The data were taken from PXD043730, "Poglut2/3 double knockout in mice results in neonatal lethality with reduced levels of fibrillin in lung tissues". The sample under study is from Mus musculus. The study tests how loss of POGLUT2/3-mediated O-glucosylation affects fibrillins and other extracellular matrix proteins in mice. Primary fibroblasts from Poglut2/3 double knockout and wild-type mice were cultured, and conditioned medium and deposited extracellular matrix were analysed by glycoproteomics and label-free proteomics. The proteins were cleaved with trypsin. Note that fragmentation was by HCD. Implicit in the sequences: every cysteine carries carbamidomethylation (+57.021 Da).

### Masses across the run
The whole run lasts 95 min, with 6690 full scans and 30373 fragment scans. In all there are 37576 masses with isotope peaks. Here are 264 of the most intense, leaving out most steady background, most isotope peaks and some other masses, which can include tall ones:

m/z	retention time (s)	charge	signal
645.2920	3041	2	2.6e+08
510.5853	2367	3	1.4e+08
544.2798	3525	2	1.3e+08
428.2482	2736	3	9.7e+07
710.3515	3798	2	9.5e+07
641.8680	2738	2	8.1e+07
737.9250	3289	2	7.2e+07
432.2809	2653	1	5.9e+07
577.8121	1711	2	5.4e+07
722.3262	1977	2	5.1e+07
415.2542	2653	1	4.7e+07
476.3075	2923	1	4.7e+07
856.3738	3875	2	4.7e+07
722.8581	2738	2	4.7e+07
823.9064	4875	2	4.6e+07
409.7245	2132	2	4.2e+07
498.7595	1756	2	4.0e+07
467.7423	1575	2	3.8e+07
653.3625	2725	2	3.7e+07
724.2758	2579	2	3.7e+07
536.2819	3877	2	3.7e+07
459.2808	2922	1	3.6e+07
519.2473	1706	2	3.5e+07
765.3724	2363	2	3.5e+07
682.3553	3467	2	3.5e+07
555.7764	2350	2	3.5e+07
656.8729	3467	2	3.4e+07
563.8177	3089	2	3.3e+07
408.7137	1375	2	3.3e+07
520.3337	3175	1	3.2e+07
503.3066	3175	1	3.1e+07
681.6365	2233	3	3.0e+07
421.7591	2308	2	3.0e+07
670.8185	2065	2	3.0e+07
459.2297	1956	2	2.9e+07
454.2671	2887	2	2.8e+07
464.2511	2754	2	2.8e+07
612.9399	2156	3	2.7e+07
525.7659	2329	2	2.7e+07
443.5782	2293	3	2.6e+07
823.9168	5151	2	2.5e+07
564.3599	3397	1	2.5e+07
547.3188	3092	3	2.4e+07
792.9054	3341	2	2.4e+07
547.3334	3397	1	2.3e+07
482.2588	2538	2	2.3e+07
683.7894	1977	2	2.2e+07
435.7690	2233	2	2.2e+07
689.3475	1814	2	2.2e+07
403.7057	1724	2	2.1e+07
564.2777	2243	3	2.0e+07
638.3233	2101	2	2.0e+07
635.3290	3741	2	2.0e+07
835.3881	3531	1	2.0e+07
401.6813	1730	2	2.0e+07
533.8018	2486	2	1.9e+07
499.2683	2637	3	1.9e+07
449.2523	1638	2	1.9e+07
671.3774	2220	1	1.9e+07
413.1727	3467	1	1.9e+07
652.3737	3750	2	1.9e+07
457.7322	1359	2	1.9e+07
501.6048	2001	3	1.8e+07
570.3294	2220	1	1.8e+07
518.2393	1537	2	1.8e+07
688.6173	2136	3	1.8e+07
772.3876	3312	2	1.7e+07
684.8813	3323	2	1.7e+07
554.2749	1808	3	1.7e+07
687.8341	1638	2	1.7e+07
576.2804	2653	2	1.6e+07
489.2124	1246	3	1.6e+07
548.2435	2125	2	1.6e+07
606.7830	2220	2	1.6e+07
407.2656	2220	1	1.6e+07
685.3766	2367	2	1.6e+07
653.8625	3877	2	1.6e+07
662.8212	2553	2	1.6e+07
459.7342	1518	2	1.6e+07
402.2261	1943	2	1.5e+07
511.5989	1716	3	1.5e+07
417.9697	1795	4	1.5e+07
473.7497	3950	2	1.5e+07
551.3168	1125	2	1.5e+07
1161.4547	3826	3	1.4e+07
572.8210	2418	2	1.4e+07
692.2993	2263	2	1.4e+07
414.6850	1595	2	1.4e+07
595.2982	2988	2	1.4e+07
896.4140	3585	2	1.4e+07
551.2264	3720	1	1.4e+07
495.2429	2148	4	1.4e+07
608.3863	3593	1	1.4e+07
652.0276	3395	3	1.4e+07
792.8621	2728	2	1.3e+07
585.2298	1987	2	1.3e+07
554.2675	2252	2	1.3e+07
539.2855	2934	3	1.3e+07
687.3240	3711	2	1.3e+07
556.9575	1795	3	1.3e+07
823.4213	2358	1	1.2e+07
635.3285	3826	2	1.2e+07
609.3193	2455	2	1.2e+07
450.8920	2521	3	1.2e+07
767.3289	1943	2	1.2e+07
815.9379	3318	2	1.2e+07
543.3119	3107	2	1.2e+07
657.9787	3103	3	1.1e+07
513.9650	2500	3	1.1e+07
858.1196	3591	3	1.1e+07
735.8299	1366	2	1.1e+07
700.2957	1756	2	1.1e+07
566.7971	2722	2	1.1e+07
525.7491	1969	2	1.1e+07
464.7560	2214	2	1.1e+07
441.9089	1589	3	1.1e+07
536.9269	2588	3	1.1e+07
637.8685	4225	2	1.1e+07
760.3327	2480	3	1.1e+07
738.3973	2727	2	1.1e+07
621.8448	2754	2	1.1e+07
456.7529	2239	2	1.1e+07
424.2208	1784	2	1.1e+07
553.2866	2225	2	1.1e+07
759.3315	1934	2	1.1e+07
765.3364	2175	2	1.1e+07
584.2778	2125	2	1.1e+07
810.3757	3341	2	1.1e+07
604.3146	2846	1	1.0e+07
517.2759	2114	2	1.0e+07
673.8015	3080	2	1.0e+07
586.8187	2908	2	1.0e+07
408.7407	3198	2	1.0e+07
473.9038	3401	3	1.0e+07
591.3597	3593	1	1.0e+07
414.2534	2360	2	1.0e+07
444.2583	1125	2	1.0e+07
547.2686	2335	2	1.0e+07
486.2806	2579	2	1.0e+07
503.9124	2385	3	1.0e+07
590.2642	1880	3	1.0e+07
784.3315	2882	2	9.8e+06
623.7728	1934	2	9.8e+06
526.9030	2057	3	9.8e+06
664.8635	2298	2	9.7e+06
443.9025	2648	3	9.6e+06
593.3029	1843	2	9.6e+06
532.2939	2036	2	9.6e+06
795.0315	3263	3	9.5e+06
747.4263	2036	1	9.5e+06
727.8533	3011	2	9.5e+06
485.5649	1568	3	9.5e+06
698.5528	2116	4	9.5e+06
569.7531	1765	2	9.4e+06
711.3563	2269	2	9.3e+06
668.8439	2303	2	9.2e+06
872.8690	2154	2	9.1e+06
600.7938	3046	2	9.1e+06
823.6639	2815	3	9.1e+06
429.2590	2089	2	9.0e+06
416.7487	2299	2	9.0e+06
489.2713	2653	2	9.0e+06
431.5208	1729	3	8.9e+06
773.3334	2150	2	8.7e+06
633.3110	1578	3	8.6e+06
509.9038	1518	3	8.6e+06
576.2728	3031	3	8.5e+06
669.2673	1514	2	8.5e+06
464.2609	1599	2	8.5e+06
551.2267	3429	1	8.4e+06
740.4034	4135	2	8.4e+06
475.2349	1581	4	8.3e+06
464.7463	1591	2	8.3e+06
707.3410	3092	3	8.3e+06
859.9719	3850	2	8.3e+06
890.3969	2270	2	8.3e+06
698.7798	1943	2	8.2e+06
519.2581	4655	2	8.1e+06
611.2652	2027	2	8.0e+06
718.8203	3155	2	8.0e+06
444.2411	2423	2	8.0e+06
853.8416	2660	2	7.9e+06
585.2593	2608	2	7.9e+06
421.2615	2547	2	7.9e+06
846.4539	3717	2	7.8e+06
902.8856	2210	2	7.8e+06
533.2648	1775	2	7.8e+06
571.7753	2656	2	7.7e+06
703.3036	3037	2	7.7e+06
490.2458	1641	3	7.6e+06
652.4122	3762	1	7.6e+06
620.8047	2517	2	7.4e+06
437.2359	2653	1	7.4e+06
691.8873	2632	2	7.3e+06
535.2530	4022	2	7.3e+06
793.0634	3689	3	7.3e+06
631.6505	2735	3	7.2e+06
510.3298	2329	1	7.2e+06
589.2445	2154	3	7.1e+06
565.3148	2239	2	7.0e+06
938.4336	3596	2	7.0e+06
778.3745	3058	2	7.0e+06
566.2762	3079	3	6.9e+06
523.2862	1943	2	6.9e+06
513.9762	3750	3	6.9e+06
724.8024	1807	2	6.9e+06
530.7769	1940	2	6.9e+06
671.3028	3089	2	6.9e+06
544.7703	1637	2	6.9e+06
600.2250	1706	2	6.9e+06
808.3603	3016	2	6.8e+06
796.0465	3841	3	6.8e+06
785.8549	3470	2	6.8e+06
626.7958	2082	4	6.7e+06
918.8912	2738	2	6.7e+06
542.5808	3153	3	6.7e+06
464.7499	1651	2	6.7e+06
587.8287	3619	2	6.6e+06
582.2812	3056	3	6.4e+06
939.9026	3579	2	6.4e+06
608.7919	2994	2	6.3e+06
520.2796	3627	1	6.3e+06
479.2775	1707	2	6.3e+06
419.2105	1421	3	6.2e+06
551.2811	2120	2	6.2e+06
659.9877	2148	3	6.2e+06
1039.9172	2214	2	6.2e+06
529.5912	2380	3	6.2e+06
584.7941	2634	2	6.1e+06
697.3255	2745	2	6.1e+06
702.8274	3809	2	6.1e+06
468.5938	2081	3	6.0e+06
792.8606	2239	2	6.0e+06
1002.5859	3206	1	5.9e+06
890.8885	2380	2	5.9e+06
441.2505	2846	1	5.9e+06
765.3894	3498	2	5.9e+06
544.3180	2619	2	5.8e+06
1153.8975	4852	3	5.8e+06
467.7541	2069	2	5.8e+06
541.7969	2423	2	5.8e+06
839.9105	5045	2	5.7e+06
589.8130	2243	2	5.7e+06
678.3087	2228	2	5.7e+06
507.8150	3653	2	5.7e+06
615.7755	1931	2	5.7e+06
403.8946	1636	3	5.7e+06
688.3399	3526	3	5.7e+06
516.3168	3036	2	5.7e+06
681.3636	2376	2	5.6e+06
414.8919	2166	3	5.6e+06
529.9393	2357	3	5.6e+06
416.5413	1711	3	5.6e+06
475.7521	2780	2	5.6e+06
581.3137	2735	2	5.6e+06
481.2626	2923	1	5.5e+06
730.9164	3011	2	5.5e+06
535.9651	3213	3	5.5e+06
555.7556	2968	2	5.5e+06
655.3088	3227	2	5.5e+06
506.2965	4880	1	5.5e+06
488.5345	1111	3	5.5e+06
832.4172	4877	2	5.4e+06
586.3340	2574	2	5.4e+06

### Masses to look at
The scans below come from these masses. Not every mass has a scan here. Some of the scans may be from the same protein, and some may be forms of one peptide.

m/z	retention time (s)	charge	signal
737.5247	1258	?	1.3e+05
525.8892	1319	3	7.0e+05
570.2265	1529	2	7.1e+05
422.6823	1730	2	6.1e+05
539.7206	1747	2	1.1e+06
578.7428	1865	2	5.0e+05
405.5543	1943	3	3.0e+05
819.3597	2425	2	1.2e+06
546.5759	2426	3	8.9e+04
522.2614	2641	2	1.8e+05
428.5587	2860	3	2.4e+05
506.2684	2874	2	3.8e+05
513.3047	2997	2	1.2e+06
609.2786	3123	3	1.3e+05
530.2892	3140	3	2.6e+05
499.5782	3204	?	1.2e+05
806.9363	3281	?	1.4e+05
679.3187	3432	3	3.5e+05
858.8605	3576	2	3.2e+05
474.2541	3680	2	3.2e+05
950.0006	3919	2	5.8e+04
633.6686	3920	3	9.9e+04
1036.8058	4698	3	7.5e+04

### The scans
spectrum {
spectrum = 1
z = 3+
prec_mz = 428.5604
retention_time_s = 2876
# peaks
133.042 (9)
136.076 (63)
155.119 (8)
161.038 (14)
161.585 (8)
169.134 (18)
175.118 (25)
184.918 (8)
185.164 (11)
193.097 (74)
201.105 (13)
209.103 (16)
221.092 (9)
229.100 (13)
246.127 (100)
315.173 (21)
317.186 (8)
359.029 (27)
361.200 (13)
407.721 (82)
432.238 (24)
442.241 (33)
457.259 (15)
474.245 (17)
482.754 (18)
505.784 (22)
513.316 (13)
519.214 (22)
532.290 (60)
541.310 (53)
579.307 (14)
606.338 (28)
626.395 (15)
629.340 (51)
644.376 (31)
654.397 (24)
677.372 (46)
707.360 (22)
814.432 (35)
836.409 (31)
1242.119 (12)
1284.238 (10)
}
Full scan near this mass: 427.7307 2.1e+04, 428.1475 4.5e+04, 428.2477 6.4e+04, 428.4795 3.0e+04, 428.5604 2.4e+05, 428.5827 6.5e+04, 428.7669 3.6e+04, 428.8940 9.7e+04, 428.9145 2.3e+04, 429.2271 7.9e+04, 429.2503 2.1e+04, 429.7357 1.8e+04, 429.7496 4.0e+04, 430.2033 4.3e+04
Ranked matches: {"CIPVHAFNGLR": "99%"}
Ions assigned: {"y1": 175.12, "y5": 606.34, "y6": 677.37, "y7": 814.43, "y7^2": 407.72, "y8^2": 457.26, "y9^2": 505.78, "y4-17": 442.24, "a1": 133.04, "a2": 246.13}

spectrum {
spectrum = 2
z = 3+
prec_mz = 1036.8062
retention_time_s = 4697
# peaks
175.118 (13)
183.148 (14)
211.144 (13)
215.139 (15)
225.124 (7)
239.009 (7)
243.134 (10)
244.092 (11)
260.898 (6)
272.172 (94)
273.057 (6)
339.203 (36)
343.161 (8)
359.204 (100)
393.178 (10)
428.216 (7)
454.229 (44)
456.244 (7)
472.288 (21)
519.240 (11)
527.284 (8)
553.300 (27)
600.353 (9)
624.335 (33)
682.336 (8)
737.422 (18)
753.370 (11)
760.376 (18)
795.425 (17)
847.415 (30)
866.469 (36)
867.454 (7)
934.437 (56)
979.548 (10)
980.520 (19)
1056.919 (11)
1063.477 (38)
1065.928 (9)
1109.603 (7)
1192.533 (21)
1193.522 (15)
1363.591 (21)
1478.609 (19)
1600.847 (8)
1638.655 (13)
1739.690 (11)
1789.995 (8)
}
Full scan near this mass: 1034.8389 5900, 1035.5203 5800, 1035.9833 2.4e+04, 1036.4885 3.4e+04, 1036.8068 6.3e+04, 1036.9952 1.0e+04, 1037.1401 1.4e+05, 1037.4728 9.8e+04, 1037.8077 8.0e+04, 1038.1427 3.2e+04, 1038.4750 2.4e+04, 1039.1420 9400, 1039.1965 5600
Ranked matches: {"EIPIQDVAIQDFTCDGNEESSCQLSPR": "99%"}
Ions assigned: {"y1": 175.12, "y2": 272.17, "y3": 359.20, "y4": 472.29, "y5": 600.35, "y6": 760.38, "y7": 847.42, "y8": 934.44, "y9": 1063.48, "y10": 1192.53, "y12": 1363.59, "y13": 1478.61, "y14": 1638.66, "y15": 1739.69, "b2": 243.13, "b7": 795.43, "b8": 866.47, "b9": 979.55, "y18-17^2": 1056.92, "b2-18": 225.12, "a2": 215.14, "internal-IP-28": 183.15, "internal-IP": 211.14, "internal-QD": 244.09, "internal-PIQ": 339.20, "internal-QDV": 343.16, "internal-AIQD": 428.22, "internal-PIQD": 454.23, "internal-IQDV": 456.24, "internal-PIQDV": 553.30, "internal-PIQDVA": 624.34}

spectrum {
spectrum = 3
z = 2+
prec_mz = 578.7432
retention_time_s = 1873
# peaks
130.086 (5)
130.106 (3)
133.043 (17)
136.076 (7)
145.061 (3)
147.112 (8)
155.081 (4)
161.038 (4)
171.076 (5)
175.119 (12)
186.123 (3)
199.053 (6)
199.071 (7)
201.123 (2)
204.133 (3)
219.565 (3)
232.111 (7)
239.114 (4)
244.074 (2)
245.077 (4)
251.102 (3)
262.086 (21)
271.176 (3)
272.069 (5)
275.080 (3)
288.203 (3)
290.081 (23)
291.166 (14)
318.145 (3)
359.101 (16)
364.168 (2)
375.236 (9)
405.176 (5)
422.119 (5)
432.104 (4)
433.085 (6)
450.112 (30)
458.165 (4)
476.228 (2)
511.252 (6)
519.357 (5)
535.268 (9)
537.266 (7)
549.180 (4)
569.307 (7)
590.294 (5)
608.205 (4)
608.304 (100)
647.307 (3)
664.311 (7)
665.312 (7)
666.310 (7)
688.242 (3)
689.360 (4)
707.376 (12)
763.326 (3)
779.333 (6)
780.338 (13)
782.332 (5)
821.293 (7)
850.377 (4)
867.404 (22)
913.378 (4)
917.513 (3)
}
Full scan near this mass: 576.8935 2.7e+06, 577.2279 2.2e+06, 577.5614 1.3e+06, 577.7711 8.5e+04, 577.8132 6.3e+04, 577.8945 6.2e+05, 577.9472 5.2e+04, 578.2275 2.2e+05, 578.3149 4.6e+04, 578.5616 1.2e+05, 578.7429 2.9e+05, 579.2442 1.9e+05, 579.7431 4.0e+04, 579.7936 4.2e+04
Ranked matches: {"CECVPGYSGK": "99%"}
Ions assigned: {"y1": 147.11, "y2": 204.13, "y3": 291.17, "y5": 511.25, "y6": 608.30, "y7": 707.38, "y8": 867.40, "b2": 290.08, "b3": 450.11, "b4": 549.18, "y1-17": 130.09, "y2-18": 186.12, "y6-18": 590.29, "y7-18": 689.36, "y8-17": 850.38, "b2-18": 272.07, "b3-18": 432.10, "a1": 133.04, "a2": 262.09, "a3": 422.12, "internal-SG": 145.06, "internal-PG": 155.08, "internal-YS": 251.10, "internal-PGY": 318.15, "internal-PGYS": 405.18, "imm Y": 136.08}

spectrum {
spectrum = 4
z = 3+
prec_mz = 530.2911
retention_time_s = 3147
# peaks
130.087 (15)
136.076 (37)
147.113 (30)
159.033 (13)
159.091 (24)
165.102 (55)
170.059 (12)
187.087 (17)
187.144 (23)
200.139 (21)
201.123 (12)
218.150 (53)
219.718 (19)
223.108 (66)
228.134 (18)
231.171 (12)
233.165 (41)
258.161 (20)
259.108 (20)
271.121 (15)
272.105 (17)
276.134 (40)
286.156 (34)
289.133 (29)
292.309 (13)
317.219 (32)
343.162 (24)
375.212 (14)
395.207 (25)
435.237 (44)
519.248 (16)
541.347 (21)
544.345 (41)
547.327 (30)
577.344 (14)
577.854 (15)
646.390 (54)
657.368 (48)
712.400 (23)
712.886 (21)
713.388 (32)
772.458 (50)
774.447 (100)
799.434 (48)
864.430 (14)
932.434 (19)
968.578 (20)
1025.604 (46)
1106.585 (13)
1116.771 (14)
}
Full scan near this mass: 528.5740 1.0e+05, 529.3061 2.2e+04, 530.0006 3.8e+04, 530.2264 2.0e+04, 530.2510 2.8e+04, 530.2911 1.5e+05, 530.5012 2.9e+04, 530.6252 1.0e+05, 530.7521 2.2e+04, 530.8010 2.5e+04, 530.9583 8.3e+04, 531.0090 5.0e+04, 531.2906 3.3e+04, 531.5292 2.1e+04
Ranked matches: {"FQCKGPVDINIVAK": "99%"}
Ions assigned: {"y1": 147.11, "y2": 218.15, "y3": 317.22, "y5": 544.35, "y7": 772.46, "y9": 968.58, "y10": 1025.60, "y11^2": 577.34, "y12^2": 657.37, "b2": 276.13, "b8": 932.43, "y1-17": 130.09, "y2-18": 200.14, "y2-17": 201.12, "y13-18^2": 712.40, "y13-17^2": 712.89, "b2-17": 259.11, "internal-DIN": 343.16, "y13-17^2 M+1": 713.39}

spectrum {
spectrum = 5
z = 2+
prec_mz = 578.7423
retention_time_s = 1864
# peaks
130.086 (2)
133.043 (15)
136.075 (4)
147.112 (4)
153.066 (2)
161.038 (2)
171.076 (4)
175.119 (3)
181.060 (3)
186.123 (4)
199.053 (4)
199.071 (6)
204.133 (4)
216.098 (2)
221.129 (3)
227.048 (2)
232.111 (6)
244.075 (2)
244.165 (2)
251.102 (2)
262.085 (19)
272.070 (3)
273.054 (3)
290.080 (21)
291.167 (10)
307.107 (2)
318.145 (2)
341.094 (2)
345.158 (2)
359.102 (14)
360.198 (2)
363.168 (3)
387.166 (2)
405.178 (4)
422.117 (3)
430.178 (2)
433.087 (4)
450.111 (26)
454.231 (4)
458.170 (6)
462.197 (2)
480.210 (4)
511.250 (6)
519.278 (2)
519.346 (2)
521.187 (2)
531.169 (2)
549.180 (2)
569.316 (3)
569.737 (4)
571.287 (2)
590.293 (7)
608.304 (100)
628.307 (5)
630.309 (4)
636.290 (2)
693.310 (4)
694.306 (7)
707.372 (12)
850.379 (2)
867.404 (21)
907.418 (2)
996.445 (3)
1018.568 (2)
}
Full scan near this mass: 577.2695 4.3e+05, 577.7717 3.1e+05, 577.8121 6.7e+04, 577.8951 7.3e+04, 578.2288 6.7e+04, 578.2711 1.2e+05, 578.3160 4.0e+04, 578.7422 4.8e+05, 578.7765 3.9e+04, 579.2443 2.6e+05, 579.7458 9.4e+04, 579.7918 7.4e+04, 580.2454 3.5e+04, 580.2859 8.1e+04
The same precursor as scan 3 and at about the same time. Recurring here: scan 3's b4, y1, y2, y3, y5, y6, y7 and y8.
Ranked matches: {"CECVPGYSGK": "99%"}
Ions assigned: {"y1": 147.11, "y2": 204.13, "y3": 291.17, "y4": 454.23, "y5": 511.25, "y6": 608.30, "y7": 707.37, "y8": 867.40, "y9": 996.45, "b2": 290.08, "b3": 450.11, "b4": 549.18, "y1-17": 130.09, "y2-18": 186.12, "y6-18": 590.29, "y8-17": 850.38, "b2-18": 272.07, "b4-18": 531.17, "a1": 133.04, "a2": 262.09, "a3": 422.12, "a4": 521.19, "parent-18^2": 569.74, "internal-YS": 251.10, "internal-PGY": 318.15, "internal-PGYS": 405.18, "internal-PGYSG": 462.20, "imm Y": 136.08}

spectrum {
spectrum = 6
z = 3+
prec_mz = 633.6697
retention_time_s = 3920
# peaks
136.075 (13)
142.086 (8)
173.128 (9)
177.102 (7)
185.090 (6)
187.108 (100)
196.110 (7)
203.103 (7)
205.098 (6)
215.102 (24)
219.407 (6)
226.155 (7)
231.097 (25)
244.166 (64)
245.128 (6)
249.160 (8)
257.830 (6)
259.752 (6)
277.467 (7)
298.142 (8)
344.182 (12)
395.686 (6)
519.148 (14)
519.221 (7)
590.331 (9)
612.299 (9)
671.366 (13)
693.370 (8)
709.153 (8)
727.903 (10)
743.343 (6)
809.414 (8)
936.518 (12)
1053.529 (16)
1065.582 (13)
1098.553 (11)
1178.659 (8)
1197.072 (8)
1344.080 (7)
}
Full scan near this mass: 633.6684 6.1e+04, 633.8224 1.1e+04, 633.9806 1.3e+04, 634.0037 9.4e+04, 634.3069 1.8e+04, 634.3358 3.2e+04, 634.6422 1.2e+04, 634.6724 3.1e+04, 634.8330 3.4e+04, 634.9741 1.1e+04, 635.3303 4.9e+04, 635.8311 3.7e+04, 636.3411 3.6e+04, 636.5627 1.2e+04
Ranked matches: {"DVTELYLEGNHLTAVPK": "90%"}
Ions assigned: {"y2": 244.17, "y9": 936.52, "y10": 1065.58, "y11": 1178.66, "y12^2": 671.37, "y13^2": 727.90, "b2": 215.10, "y2-18": 226.16, "y5-18^2": 249.16, "b3-18": 298.14, "a2": 187.11, "internal-TE-28": 203.10, "internal-TE": 231.10, "internal-TEL": 344.18, "imm Y": 136.08}

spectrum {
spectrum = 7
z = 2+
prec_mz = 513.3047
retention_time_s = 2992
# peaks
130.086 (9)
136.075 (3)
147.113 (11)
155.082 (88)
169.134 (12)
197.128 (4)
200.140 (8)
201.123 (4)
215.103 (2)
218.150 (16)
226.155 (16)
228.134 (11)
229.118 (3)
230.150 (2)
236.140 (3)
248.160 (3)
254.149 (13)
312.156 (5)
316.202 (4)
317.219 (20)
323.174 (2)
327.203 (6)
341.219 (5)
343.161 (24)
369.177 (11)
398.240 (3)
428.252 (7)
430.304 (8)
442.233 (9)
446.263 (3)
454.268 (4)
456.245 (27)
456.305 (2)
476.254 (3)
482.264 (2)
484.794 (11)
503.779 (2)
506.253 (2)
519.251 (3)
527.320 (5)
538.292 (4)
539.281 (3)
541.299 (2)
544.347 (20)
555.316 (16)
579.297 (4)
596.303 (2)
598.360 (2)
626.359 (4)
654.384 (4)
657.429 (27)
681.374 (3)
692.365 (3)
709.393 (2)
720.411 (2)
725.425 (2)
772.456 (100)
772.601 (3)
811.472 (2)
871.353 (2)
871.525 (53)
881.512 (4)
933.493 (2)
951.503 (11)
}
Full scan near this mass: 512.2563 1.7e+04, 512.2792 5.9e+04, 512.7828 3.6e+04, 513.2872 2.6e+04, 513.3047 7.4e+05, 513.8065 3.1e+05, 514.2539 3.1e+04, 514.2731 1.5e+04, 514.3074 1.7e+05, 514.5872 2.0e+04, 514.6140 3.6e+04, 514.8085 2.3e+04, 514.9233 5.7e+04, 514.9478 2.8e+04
Compared with scan 4, this peptide measures about 563.26 Da lighter. Recurring here: scan 4's y1, y2, y3, y5 and y7. Moved by the same mass: that scan's b8 to 369.18 (b4 here).
Ranked matches: {"GPVDINIVAK": "99%"}
Ions assigned: {"y1": 147.11, "y2": 218.15, "y3": 317.22, "y4": 430.30, "y5": 544.35, "y6": 657.43, "y7": 772.46, "y8": 871.53, "y9^2": 484.79, "b2": 155.08, "b3": 254.15, "b4": 369.18, "b5": 482.26, "b6": 596.30, "b7": 709.39, "y1-17": 130.09, "y2-18": 200.14, "y2-17": 201.12, "y5-17": 527.32, "b3-18": 236.14, "b7-17": 692.37, "a3": 226.16, "a5": 454.27, "internal-PV-28": 169.13, "internal-PV": 197.13, "internal-VD": 215.10, "internal-IN": 228.13, "internal-DI": 229.12, "internal-PVD": 312.16, "internal-NIV": 327.20, "internal-INI": 341.22, "internal-DIN": 343.16, "internal-NIVA": 398.24, "internal-VDIN": 442.23, "internal-DINI": 456.25, "internal-PVDIN": 539.28}

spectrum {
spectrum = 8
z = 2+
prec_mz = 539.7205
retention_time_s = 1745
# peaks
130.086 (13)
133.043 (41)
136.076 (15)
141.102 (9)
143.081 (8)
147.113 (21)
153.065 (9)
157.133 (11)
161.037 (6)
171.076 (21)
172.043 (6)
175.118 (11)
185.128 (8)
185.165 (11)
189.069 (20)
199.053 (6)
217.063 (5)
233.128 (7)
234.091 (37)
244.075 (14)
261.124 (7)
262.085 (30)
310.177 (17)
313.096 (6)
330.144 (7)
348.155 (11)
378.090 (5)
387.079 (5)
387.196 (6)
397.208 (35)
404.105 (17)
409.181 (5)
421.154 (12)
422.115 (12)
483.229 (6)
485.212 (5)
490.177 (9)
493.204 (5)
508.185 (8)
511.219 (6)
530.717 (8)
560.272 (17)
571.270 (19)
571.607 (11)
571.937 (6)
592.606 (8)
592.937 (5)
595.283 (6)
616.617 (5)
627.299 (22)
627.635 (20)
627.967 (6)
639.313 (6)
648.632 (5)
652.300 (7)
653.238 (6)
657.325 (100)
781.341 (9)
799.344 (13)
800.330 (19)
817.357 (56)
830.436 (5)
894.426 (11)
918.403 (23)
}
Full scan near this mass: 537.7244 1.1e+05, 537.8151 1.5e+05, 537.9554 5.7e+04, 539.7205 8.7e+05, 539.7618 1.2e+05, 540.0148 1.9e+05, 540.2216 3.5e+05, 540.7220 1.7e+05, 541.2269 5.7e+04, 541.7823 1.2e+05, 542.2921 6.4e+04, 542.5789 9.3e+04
Ranked matches: {"CTCPYSYK": "99%"}
Ions assigned: {"y1": 147.11, "y2": 310.18, "y3": 397.21, "y4": 560.27, "y5": 657.33, "y6": 817.36, "y6^2": 409.18, "y7": 918.40, "b2": 262.09, "b3": 422.12, "y1-17": 130.09, "y5-18": 639.31, "y6-18": 799.34, "y6-17": 800.33, "b2-18": 244.08, "b3-18": 404.11, "a1": 133.04, "a2": 234.09, "parent-18^2": 530.72, "internal-PY-28": 233.13, "internal-PY": 261.12, "internal-PYS-18": 330.14, "internal-PYS": 348.16, "internal-CPY": 421.15, "internal-CPYS": 508.19, "internal-PYSY": 511.22, "imm Y": 136.08}

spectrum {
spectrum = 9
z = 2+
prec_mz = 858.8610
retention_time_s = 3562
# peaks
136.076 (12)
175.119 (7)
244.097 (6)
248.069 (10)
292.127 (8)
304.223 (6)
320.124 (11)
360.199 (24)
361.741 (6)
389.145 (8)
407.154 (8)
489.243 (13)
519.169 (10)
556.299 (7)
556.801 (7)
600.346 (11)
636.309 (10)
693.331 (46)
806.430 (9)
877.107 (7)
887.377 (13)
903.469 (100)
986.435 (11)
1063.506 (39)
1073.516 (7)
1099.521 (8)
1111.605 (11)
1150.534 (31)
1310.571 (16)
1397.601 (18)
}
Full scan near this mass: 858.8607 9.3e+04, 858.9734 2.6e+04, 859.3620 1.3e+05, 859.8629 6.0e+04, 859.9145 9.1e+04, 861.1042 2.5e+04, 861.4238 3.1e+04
Ranked matches: {"DGFSCSCPLGFEGQR": "99%"}
Ions assigned: {"y1": 175.12, "y3": 360.20, "y4": 489.24, "y5": 636.31, "y6": 693.33, "y8": 903.47, "y9": 1063.51, "y10": 1150.53, "y11": 1310.57, "y12": 1397.60, "b3": 320.12, "b4": 407.15, "b4-18": 389.15, "a3": 292.13, "internal-SC": 248.07}

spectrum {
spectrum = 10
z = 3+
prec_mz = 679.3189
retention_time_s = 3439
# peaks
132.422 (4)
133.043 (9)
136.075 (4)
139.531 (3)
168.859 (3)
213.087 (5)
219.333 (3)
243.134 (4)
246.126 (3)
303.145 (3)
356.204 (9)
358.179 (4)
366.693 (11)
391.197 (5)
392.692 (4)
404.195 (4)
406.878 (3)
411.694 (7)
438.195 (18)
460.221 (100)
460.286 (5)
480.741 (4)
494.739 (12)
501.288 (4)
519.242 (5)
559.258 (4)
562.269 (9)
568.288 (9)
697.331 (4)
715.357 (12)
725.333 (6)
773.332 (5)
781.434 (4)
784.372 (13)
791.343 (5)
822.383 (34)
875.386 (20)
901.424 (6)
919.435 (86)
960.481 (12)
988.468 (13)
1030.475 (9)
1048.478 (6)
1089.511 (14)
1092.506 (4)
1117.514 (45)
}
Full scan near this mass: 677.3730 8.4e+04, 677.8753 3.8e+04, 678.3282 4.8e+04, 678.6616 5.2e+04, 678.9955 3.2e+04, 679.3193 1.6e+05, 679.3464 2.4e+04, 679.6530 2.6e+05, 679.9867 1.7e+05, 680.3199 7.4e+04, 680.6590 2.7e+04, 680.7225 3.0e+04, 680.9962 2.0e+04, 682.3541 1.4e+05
Ranked matches: unknown

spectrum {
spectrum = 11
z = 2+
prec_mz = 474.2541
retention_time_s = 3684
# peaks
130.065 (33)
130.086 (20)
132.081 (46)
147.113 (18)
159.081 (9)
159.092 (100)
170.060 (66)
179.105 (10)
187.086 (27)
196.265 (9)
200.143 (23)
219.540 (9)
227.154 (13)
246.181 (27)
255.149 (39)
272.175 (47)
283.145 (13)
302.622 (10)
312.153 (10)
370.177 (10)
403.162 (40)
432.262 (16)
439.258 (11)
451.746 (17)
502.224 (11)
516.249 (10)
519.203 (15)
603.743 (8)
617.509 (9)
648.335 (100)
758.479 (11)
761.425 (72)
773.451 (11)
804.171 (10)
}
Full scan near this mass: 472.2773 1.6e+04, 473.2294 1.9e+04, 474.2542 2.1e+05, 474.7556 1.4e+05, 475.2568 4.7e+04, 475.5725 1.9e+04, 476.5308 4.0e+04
Ranked matches: {"WLSEWVK": "99%"}
Ions assigned: {"y1": 147.11, "y2": 246.18, "y3": 432.26, "y5": 648.34, "y6": 761.43, "b4": 516.25, "y1-17": 130.09, "a2": 272.18, "internal-SEW": 403.16, "imm W": 159.09}

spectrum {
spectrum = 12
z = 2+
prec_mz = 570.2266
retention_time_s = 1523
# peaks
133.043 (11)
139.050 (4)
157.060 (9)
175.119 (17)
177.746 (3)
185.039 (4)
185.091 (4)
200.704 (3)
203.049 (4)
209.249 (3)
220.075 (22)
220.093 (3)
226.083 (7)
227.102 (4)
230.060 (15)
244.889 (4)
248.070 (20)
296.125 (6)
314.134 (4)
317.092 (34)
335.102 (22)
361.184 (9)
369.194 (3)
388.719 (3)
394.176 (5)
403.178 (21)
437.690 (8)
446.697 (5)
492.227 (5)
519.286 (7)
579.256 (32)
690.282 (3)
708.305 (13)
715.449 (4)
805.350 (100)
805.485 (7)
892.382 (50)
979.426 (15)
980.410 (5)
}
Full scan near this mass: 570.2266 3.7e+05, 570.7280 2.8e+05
Ranked matches: {"CSSPESMADR": "99%"}
Ions assigned: {"y1": 175.12, "y3": 361.18, "y4": 492.23, "y5": 579.26, "y6": 708.31, "y7": 805.35, "y7^2": 403.18, "y8": 892.38, "y8^2": 446.70, "y9": 979.43, "b2": 248.07, "b3": 335.10, "y6-18": 690.28, "y7-18^2": 394.18, "y8-18^2": 437.69, "b2-18": 230.06, "b3-18": 317.09, "a1": 133.04, "a2": 220.08, "internal-SP": 185.09, "internal-PE": 227.10, "internal-SPE-18": 296.13, "internal-SPE": 314.13}

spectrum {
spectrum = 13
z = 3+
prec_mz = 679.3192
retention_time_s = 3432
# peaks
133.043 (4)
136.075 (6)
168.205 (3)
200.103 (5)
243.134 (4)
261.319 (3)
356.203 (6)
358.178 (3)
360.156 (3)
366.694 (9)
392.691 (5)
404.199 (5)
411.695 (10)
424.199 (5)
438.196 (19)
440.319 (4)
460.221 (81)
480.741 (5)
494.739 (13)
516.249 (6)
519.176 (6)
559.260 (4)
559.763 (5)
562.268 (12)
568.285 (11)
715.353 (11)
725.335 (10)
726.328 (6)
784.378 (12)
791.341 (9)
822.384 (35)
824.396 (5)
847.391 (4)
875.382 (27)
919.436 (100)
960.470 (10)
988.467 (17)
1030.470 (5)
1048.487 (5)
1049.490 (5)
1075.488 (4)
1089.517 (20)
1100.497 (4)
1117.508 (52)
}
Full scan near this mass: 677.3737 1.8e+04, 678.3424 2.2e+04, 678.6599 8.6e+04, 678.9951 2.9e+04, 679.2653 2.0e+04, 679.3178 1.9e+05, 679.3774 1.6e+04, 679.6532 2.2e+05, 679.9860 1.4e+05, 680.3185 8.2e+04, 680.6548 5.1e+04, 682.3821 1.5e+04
Ranked matches: not identified

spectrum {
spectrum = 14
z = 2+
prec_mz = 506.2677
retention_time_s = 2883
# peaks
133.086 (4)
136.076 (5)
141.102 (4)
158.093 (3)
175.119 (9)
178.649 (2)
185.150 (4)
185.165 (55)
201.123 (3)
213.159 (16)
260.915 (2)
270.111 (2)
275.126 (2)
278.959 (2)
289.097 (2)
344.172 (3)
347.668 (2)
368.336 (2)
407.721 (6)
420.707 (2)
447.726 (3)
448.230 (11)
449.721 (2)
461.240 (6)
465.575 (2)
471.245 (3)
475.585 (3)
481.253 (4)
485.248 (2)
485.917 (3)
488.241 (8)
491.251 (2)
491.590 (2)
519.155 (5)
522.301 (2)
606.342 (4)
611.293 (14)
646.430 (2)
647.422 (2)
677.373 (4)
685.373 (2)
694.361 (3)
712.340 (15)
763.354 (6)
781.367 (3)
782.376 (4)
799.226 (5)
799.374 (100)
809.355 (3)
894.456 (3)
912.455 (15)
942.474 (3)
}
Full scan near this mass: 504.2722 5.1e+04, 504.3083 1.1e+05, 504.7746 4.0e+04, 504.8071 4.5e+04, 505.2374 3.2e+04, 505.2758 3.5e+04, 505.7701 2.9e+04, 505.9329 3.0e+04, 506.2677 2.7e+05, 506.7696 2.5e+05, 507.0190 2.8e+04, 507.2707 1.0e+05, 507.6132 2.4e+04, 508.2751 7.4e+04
Ranked matches: {"VLSTYSWR": "99%"}
Ions assigned: {"y1": 175.12, "y3": 448.23, "y4": 611.29, "y5": 712.34, "y6": 799.37, "y7": 912.46, "b2": 213.16, "y1-17": 158.09, "y2-17": 344.17, "y5-18^2": 347.67, "y6-18": 781.37, "y7-18^2": 447.73, "a2": 185.17, "internal-LS": 201.12, "imm Y": 136.08}

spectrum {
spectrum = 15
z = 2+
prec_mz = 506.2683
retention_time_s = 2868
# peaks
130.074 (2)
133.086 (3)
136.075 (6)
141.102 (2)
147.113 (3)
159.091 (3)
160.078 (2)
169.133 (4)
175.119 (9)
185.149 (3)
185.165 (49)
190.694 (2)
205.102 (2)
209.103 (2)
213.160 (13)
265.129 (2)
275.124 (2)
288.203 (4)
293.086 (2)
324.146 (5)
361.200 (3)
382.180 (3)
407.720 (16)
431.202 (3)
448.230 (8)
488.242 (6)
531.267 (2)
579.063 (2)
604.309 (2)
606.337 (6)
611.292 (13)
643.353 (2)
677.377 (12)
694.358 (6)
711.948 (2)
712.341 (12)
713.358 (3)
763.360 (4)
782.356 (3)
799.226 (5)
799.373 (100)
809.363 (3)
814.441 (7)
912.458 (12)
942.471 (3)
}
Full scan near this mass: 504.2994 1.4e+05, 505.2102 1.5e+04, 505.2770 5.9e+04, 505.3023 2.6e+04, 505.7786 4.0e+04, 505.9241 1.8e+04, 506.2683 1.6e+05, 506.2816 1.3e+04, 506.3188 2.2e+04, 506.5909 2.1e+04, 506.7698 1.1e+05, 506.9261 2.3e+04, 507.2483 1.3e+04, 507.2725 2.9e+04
Same precursor as scan 14 and at about the same time. Shared peaks include that scan's b2, y1, y3, y4, y5, y6 and y7.
Ranked matches: {"VLSTYSWR": "99%"}
Ions assigned: {"y1": 175.12, "y2": 361.20, "y3": 448.23, "y4": 611.29, "y5": 712.34, "y6": 799.37, "y7": 912.46, "b2": 213.16, "y3-17": 431.20, "a2": 185.17, "imm Y": 136.08, "imm W": 159.09}

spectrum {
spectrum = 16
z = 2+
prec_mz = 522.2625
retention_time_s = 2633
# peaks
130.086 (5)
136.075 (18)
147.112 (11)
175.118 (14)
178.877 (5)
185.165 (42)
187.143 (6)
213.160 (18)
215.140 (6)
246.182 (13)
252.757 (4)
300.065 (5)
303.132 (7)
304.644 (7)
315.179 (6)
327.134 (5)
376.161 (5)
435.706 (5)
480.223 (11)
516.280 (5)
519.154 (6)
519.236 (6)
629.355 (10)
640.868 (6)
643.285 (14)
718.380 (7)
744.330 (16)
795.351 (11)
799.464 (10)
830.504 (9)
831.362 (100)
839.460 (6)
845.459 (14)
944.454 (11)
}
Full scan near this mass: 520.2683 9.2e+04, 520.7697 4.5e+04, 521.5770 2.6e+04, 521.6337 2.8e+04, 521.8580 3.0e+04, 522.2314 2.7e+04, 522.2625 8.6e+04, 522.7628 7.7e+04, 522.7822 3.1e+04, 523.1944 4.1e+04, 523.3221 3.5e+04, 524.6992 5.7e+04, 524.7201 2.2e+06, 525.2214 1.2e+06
Against scan 15, the neutral mass is about 31.99 Da heavier. Recurring here: that scan's b2 and y1. Moved by the same mass: that scan's y3 to 480.22, y4 to 643.29, y5 to 744.33, y6 to 831.36, y7 to 944.45.
Ranked matches: {"VLSTYSW(diox)R": "90%"}
Ions assigned: {"y1": 175.12, "y3": 480.22, "y4": 643.29, "y5": 744.33, "y6": 831.36, "y7": 944.45, "b2": 213.16, "y2-17": 376.16, "a2": 185.17, "imm Y": 136.08}

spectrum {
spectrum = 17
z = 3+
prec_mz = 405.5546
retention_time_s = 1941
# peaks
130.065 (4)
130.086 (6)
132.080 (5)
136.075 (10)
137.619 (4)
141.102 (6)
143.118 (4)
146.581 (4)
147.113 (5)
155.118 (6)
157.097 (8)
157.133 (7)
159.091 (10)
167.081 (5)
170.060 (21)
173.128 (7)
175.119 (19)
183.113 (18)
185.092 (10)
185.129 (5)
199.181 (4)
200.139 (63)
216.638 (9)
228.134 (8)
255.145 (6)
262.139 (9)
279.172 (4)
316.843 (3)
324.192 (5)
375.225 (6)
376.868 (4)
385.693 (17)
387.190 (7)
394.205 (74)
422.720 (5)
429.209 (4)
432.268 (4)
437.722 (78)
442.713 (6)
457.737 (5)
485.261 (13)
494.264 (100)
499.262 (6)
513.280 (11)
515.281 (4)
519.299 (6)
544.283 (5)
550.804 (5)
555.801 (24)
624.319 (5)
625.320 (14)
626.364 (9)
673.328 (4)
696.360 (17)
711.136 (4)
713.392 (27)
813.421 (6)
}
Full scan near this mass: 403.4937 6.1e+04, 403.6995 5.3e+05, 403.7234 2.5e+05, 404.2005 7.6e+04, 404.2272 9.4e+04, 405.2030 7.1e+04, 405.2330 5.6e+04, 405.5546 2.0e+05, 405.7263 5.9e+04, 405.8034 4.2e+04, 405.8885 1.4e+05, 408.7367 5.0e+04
Ranked matches: {"NLLSPEETRR": "99%"}
Ions assigned: {"y1": 175.12, "y3": 432.27, "y3^2": 216.64, "y6^2": 394.21, "y7^2": 437.72, "y8^2": 494.26, "y9^2": 550.80, "b2": 228.13, "y4-17": 544.28, "y5-17": 673.33, "y6-17^2": 385.69, "y7-17^2": 429.21, "y8-18^2": 485.26, "b3-17": 324.19, "a2": 200.14, "internal-SP-28": 157.10, "internal-SP-18": 167.08, "internal-SP": 185.09}

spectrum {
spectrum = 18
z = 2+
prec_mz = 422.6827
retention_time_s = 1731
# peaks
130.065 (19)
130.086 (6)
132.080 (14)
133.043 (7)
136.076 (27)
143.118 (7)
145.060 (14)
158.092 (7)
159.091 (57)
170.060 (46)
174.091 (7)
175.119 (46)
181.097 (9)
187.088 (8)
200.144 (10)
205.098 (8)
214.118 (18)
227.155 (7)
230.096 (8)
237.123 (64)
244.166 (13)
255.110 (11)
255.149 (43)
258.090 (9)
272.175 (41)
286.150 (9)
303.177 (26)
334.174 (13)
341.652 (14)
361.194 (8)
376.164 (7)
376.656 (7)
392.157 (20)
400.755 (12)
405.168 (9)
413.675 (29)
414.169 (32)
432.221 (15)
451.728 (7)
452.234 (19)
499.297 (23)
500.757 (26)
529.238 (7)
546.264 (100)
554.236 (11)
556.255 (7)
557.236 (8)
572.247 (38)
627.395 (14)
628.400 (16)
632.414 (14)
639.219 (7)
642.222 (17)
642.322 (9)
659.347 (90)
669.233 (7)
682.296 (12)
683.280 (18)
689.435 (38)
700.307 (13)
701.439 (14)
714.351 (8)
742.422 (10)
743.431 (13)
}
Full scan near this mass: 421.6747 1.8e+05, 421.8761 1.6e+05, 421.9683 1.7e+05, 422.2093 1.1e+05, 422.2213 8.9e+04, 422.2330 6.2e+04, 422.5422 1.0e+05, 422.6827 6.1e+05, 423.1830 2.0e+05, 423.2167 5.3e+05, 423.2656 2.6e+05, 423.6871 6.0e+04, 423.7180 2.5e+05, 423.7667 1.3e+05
Ranked matches: not identified

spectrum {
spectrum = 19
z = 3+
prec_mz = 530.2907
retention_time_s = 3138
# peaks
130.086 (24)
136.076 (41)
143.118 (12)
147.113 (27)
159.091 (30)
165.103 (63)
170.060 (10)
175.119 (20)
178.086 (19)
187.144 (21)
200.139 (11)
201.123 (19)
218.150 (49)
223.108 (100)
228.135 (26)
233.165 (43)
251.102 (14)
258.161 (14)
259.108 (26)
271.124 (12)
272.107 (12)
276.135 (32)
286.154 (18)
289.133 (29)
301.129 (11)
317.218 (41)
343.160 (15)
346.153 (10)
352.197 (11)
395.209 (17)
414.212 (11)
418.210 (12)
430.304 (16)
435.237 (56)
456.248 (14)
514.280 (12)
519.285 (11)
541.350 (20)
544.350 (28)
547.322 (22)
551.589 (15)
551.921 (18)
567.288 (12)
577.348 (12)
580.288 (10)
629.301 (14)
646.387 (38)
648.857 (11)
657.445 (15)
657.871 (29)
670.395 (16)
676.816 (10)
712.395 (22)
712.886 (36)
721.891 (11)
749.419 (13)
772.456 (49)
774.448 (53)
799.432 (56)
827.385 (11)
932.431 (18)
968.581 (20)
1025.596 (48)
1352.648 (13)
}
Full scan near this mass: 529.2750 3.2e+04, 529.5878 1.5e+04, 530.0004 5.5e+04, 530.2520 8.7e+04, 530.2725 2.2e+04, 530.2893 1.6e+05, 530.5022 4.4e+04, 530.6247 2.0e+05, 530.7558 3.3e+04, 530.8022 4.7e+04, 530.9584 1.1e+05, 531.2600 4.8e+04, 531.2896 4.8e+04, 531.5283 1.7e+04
The same precursor as scan 4 and at about the same time. Shared peaks include scan 4's y1, y2, y3, y5, y7, y9, y10 and y11^2.
Ranked matches: {"FQCKGPVDINIVAK": "99%"}
Ions assigned: {"y1": 147.11, "y2": 218.15, "y3": 317.22, "y4": 430.30, "y5": 544.35, "y7": 772.46, "y9": 968.58, "y10": 1025.60, "y11^2": 577.35, "b2": 276.14, "b8": 932.43, "b10^2": 580.29, "b13^2": 721.89, "y1-17": 130.09, "y2-18": 200.14, "y2-17": 201.12, "y12-17^2": 648.86, "y13-18^2": 712.40, "y13-17^2": 712.89, "b2-17": 259.11, "internal-DIN": 343.16, "internal-CKG": 346.15, "internal-DINI": 456.25}

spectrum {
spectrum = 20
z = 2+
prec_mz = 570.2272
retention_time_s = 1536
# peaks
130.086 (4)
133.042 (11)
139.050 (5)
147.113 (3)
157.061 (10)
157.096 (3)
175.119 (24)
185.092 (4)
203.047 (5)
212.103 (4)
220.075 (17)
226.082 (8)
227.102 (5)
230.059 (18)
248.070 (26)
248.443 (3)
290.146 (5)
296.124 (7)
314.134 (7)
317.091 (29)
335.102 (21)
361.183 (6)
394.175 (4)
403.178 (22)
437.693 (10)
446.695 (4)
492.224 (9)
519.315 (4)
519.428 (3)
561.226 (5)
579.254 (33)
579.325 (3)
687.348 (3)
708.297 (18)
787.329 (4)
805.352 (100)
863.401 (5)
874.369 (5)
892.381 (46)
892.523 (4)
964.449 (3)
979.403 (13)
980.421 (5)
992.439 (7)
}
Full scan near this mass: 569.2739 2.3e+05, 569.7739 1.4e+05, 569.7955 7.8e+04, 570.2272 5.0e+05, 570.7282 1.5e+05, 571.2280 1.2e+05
Same precursor as scan 12 and at about the same time. The peaks in common include scan 12's y3, y4, y5, y6, y7, y7^2, y8 and y8^2.
Ranked matches: {"CSSPESMADR": "99%"}
Ions assigned: {"y1": 175.12, "y2": 290.15, "y3": 361.18, "y4": 492.22, "y5": 579.25, "y6": 708.30, "y7": 805.35, "y7^2": 403.18, "y8": 892.38, "y8^2": 446.70, "b2": 248.07, "b3": 335.10, "y7-18^2": 394.18, "y8-18": 874.37, "y8-18^2": 437.69, "b2-18": 230.06, "b3-18": 317.09, "a1": 133.04, "a2": 220.08, "parent-18^2": 561.23, "internal-SP-28": 157.10, "internal-SP": 185.09, "internal-PE": 227.10, "internal-SPE-18": 296.12, "internal-SPE": 314.13}

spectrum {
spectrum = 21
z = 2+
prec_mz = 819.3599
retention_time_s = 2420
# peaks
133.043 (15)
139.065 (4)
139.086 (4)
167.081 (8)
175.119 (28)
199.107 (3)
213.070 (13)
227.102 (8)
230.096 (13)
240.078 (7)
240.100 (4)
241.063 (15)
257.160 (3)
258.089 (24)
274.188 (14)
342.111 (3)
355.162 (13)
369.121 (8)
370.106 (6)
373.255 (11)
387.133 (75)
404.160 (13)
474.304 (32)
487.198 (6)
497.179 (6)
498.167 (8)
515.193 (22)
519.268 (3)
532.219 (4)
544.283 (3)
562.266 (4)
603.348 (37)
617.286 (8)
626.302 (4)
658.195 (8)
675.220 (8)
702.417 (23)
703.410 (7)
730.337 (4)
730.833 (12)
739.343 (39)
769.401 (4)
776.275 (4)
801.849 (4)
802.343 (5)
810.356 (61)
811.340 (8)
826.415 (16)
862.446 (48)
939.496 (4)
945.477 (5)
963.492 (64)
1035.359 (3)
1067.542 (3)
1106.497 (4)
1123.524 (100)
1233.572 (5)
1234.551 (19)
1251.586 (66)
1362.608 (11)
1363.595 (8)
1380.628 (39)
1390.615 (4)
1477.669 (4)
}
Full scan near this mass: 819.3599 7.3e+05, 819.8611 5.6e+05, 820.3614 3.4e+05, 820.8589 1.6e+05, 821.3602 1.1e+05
Ranked matches: {"CPEQCTCVETVVR": "99%"}
Ions assigned: {"y1": 175.12, "y2": 274.19, "y3": 373.26, "y4": 474.30, "y5": 603.35, "y6": 702.42, "y7": 862.45, "y8": 963.49, "y9": 1123.52, "y9^2": 562.27, "y10": 1251.59, "y10^2": 626.30, "y11": 1380.63, "y12": 1477.67, "y12^2": 739.34, "b2": 258.09, "b3": 387.13, "b4": 515.19, "b5": 675.22, "b6": 776.28, "b8": 1035.36, "y2-17": 257.16, "y8-18": 945.48, "y9-17": 1106.50, "y10-18": 1233.57, "y10-17": 1234.55, "y10-18^2": 617.29, "y11-18": 1362.61, "y11-17": 1363.60, "y12-18^2": 730.34, "y12-17^2": 730.83, "b2-18": 240.08, "b3-18": 369.12, "b4-18": 497.18, "b4-17": 498.17, "b5-17": 658.20, "a1": 133.04, "a2": 230.10, "a4": 487.20, "parent-18^2": 810.36, "internal-PE-28": 199.11, "internal-PE": 227.10, "internal-PEQ": 355.16}

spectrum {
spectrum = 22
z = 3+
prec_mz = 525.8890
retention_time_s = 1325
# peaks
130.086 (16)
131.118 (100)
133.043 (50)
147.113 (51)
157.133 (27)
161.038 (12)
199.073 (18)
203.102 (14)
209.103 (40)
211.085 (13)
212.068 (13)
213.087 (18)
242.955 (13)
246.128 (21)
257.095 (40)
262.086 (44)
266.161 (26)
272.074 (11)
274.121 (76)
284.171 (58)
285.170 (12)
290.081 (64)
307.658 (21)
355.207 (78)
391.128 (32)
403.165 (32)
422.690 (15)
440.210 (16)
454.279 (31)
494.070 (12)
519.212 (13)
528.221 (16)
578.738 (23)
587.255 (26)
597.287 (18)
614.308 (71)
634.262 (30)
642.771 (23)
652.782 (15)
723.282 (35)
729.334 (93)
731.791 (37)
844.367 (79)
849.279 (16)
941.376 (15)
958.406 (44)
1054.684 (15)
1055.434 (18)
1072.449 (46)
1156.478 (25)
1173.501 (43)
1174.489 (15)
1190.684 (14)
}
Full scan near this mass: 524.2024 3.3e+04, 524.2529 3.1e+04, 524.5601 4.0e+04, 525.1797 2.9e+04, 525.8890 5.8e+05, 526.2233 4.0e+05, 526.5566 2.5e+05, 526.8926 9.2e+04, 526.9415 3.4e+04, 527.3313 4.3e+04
Ranked matches: {"LCETNNDDCVAHK": "99%"}
Ions assigned: {"y1": 147.11, "y2": 284.17, "y3": 355.21, "y4": 454.28, "y5": 614.31, "y5^2": 307.66, "y6": 729.33, "y7": 844.37, "y7^2": 422.69, "y8": 958.41, "y9": 1072.45, "y10": 1173.50, "y10^2": 587.26, "y12^2": 731.79, "b2": 274.12, "b3": 403.17, "y1-17": 130.09, "y2-18": 266.16, "y5-17": 597.29, "y8-17": 941.38, "y9-17": 1055.43, "y9-17^2": 528.22, "y10-17": 1156.48, "y10-17^2": 578.74, "y11-18^2": 642.77, "y12-17^2": 723.28, "a2": 246.13, "internal-AH": 209.10, "internal-CE-28": 262.09, "internal-CE": 290.08, "internal-CET": 391.13, "imm C(cam)": 133.04}

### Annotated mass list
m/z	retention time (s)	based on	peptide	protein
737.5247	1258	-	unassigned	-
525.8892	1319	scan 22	LCETNNDDCVAHK	Slit3
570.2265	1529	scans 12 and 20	CSSPESMADR	Slit3
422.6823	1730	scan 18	unassigned	-
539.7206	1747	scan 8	CTCPYSYK	Slit3
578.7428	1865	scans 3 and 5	CECVPGYSGK	Slit3
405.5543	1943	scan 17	NLLSPEETRR	Mmp23
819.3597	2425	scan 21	CPEQCTCVETVVR	Slit3
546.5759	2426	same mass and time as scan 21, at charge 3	CPEQCTCVETVVR	Slit3
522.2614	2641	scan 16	VLSTYSW(diox)R	Mmp23
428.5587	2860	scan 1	CIPVHAFNGLR	Slit3
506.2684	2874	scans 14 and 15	VLSTYSWR	Mmp23
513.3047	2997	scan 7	GPVDINIVAK	Slit3
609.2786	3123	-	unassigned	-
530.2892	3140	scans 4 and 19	FQCKGPVDINIVAK	Slit3
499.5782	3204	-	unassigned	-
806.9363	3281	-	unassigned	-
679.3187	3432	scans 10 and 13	unassigned	-
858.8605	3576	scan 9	DGFSCSCPLGFEGQR	Slit3
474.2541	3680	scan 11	WLSEWVK	Slit3
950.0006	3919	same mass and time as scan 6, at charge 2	DVTELYLEGNHLTAVPK	Slit3
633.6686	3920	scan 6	DVTELYLEGNHLTAVPK	Slit3
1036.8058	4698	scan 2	EIPIQDVAIQDFTCDGNEESSCQLSPR	Slit3

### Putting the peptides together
- Scans 1, 2, 3, 4, 5, 6, 7, 8, 9, 11, 12, 19, 20, 21 and 22: 12 peptides of Slit homolog 3 protein (Slit3, Q9WVB4). These scans cover residues 698-737, 753-769, 813-823, 867-873, 884-893, 903-916, 941-948, 978-992 and 1060-1082 of its 1523 residues.
- Scans 14, 15, 16 and 17: 2 peptides of Matrix metalloproteinase-23 (Mmp23, O88676). These scans cover residues 104-113 and 379-386 of its 391 residues.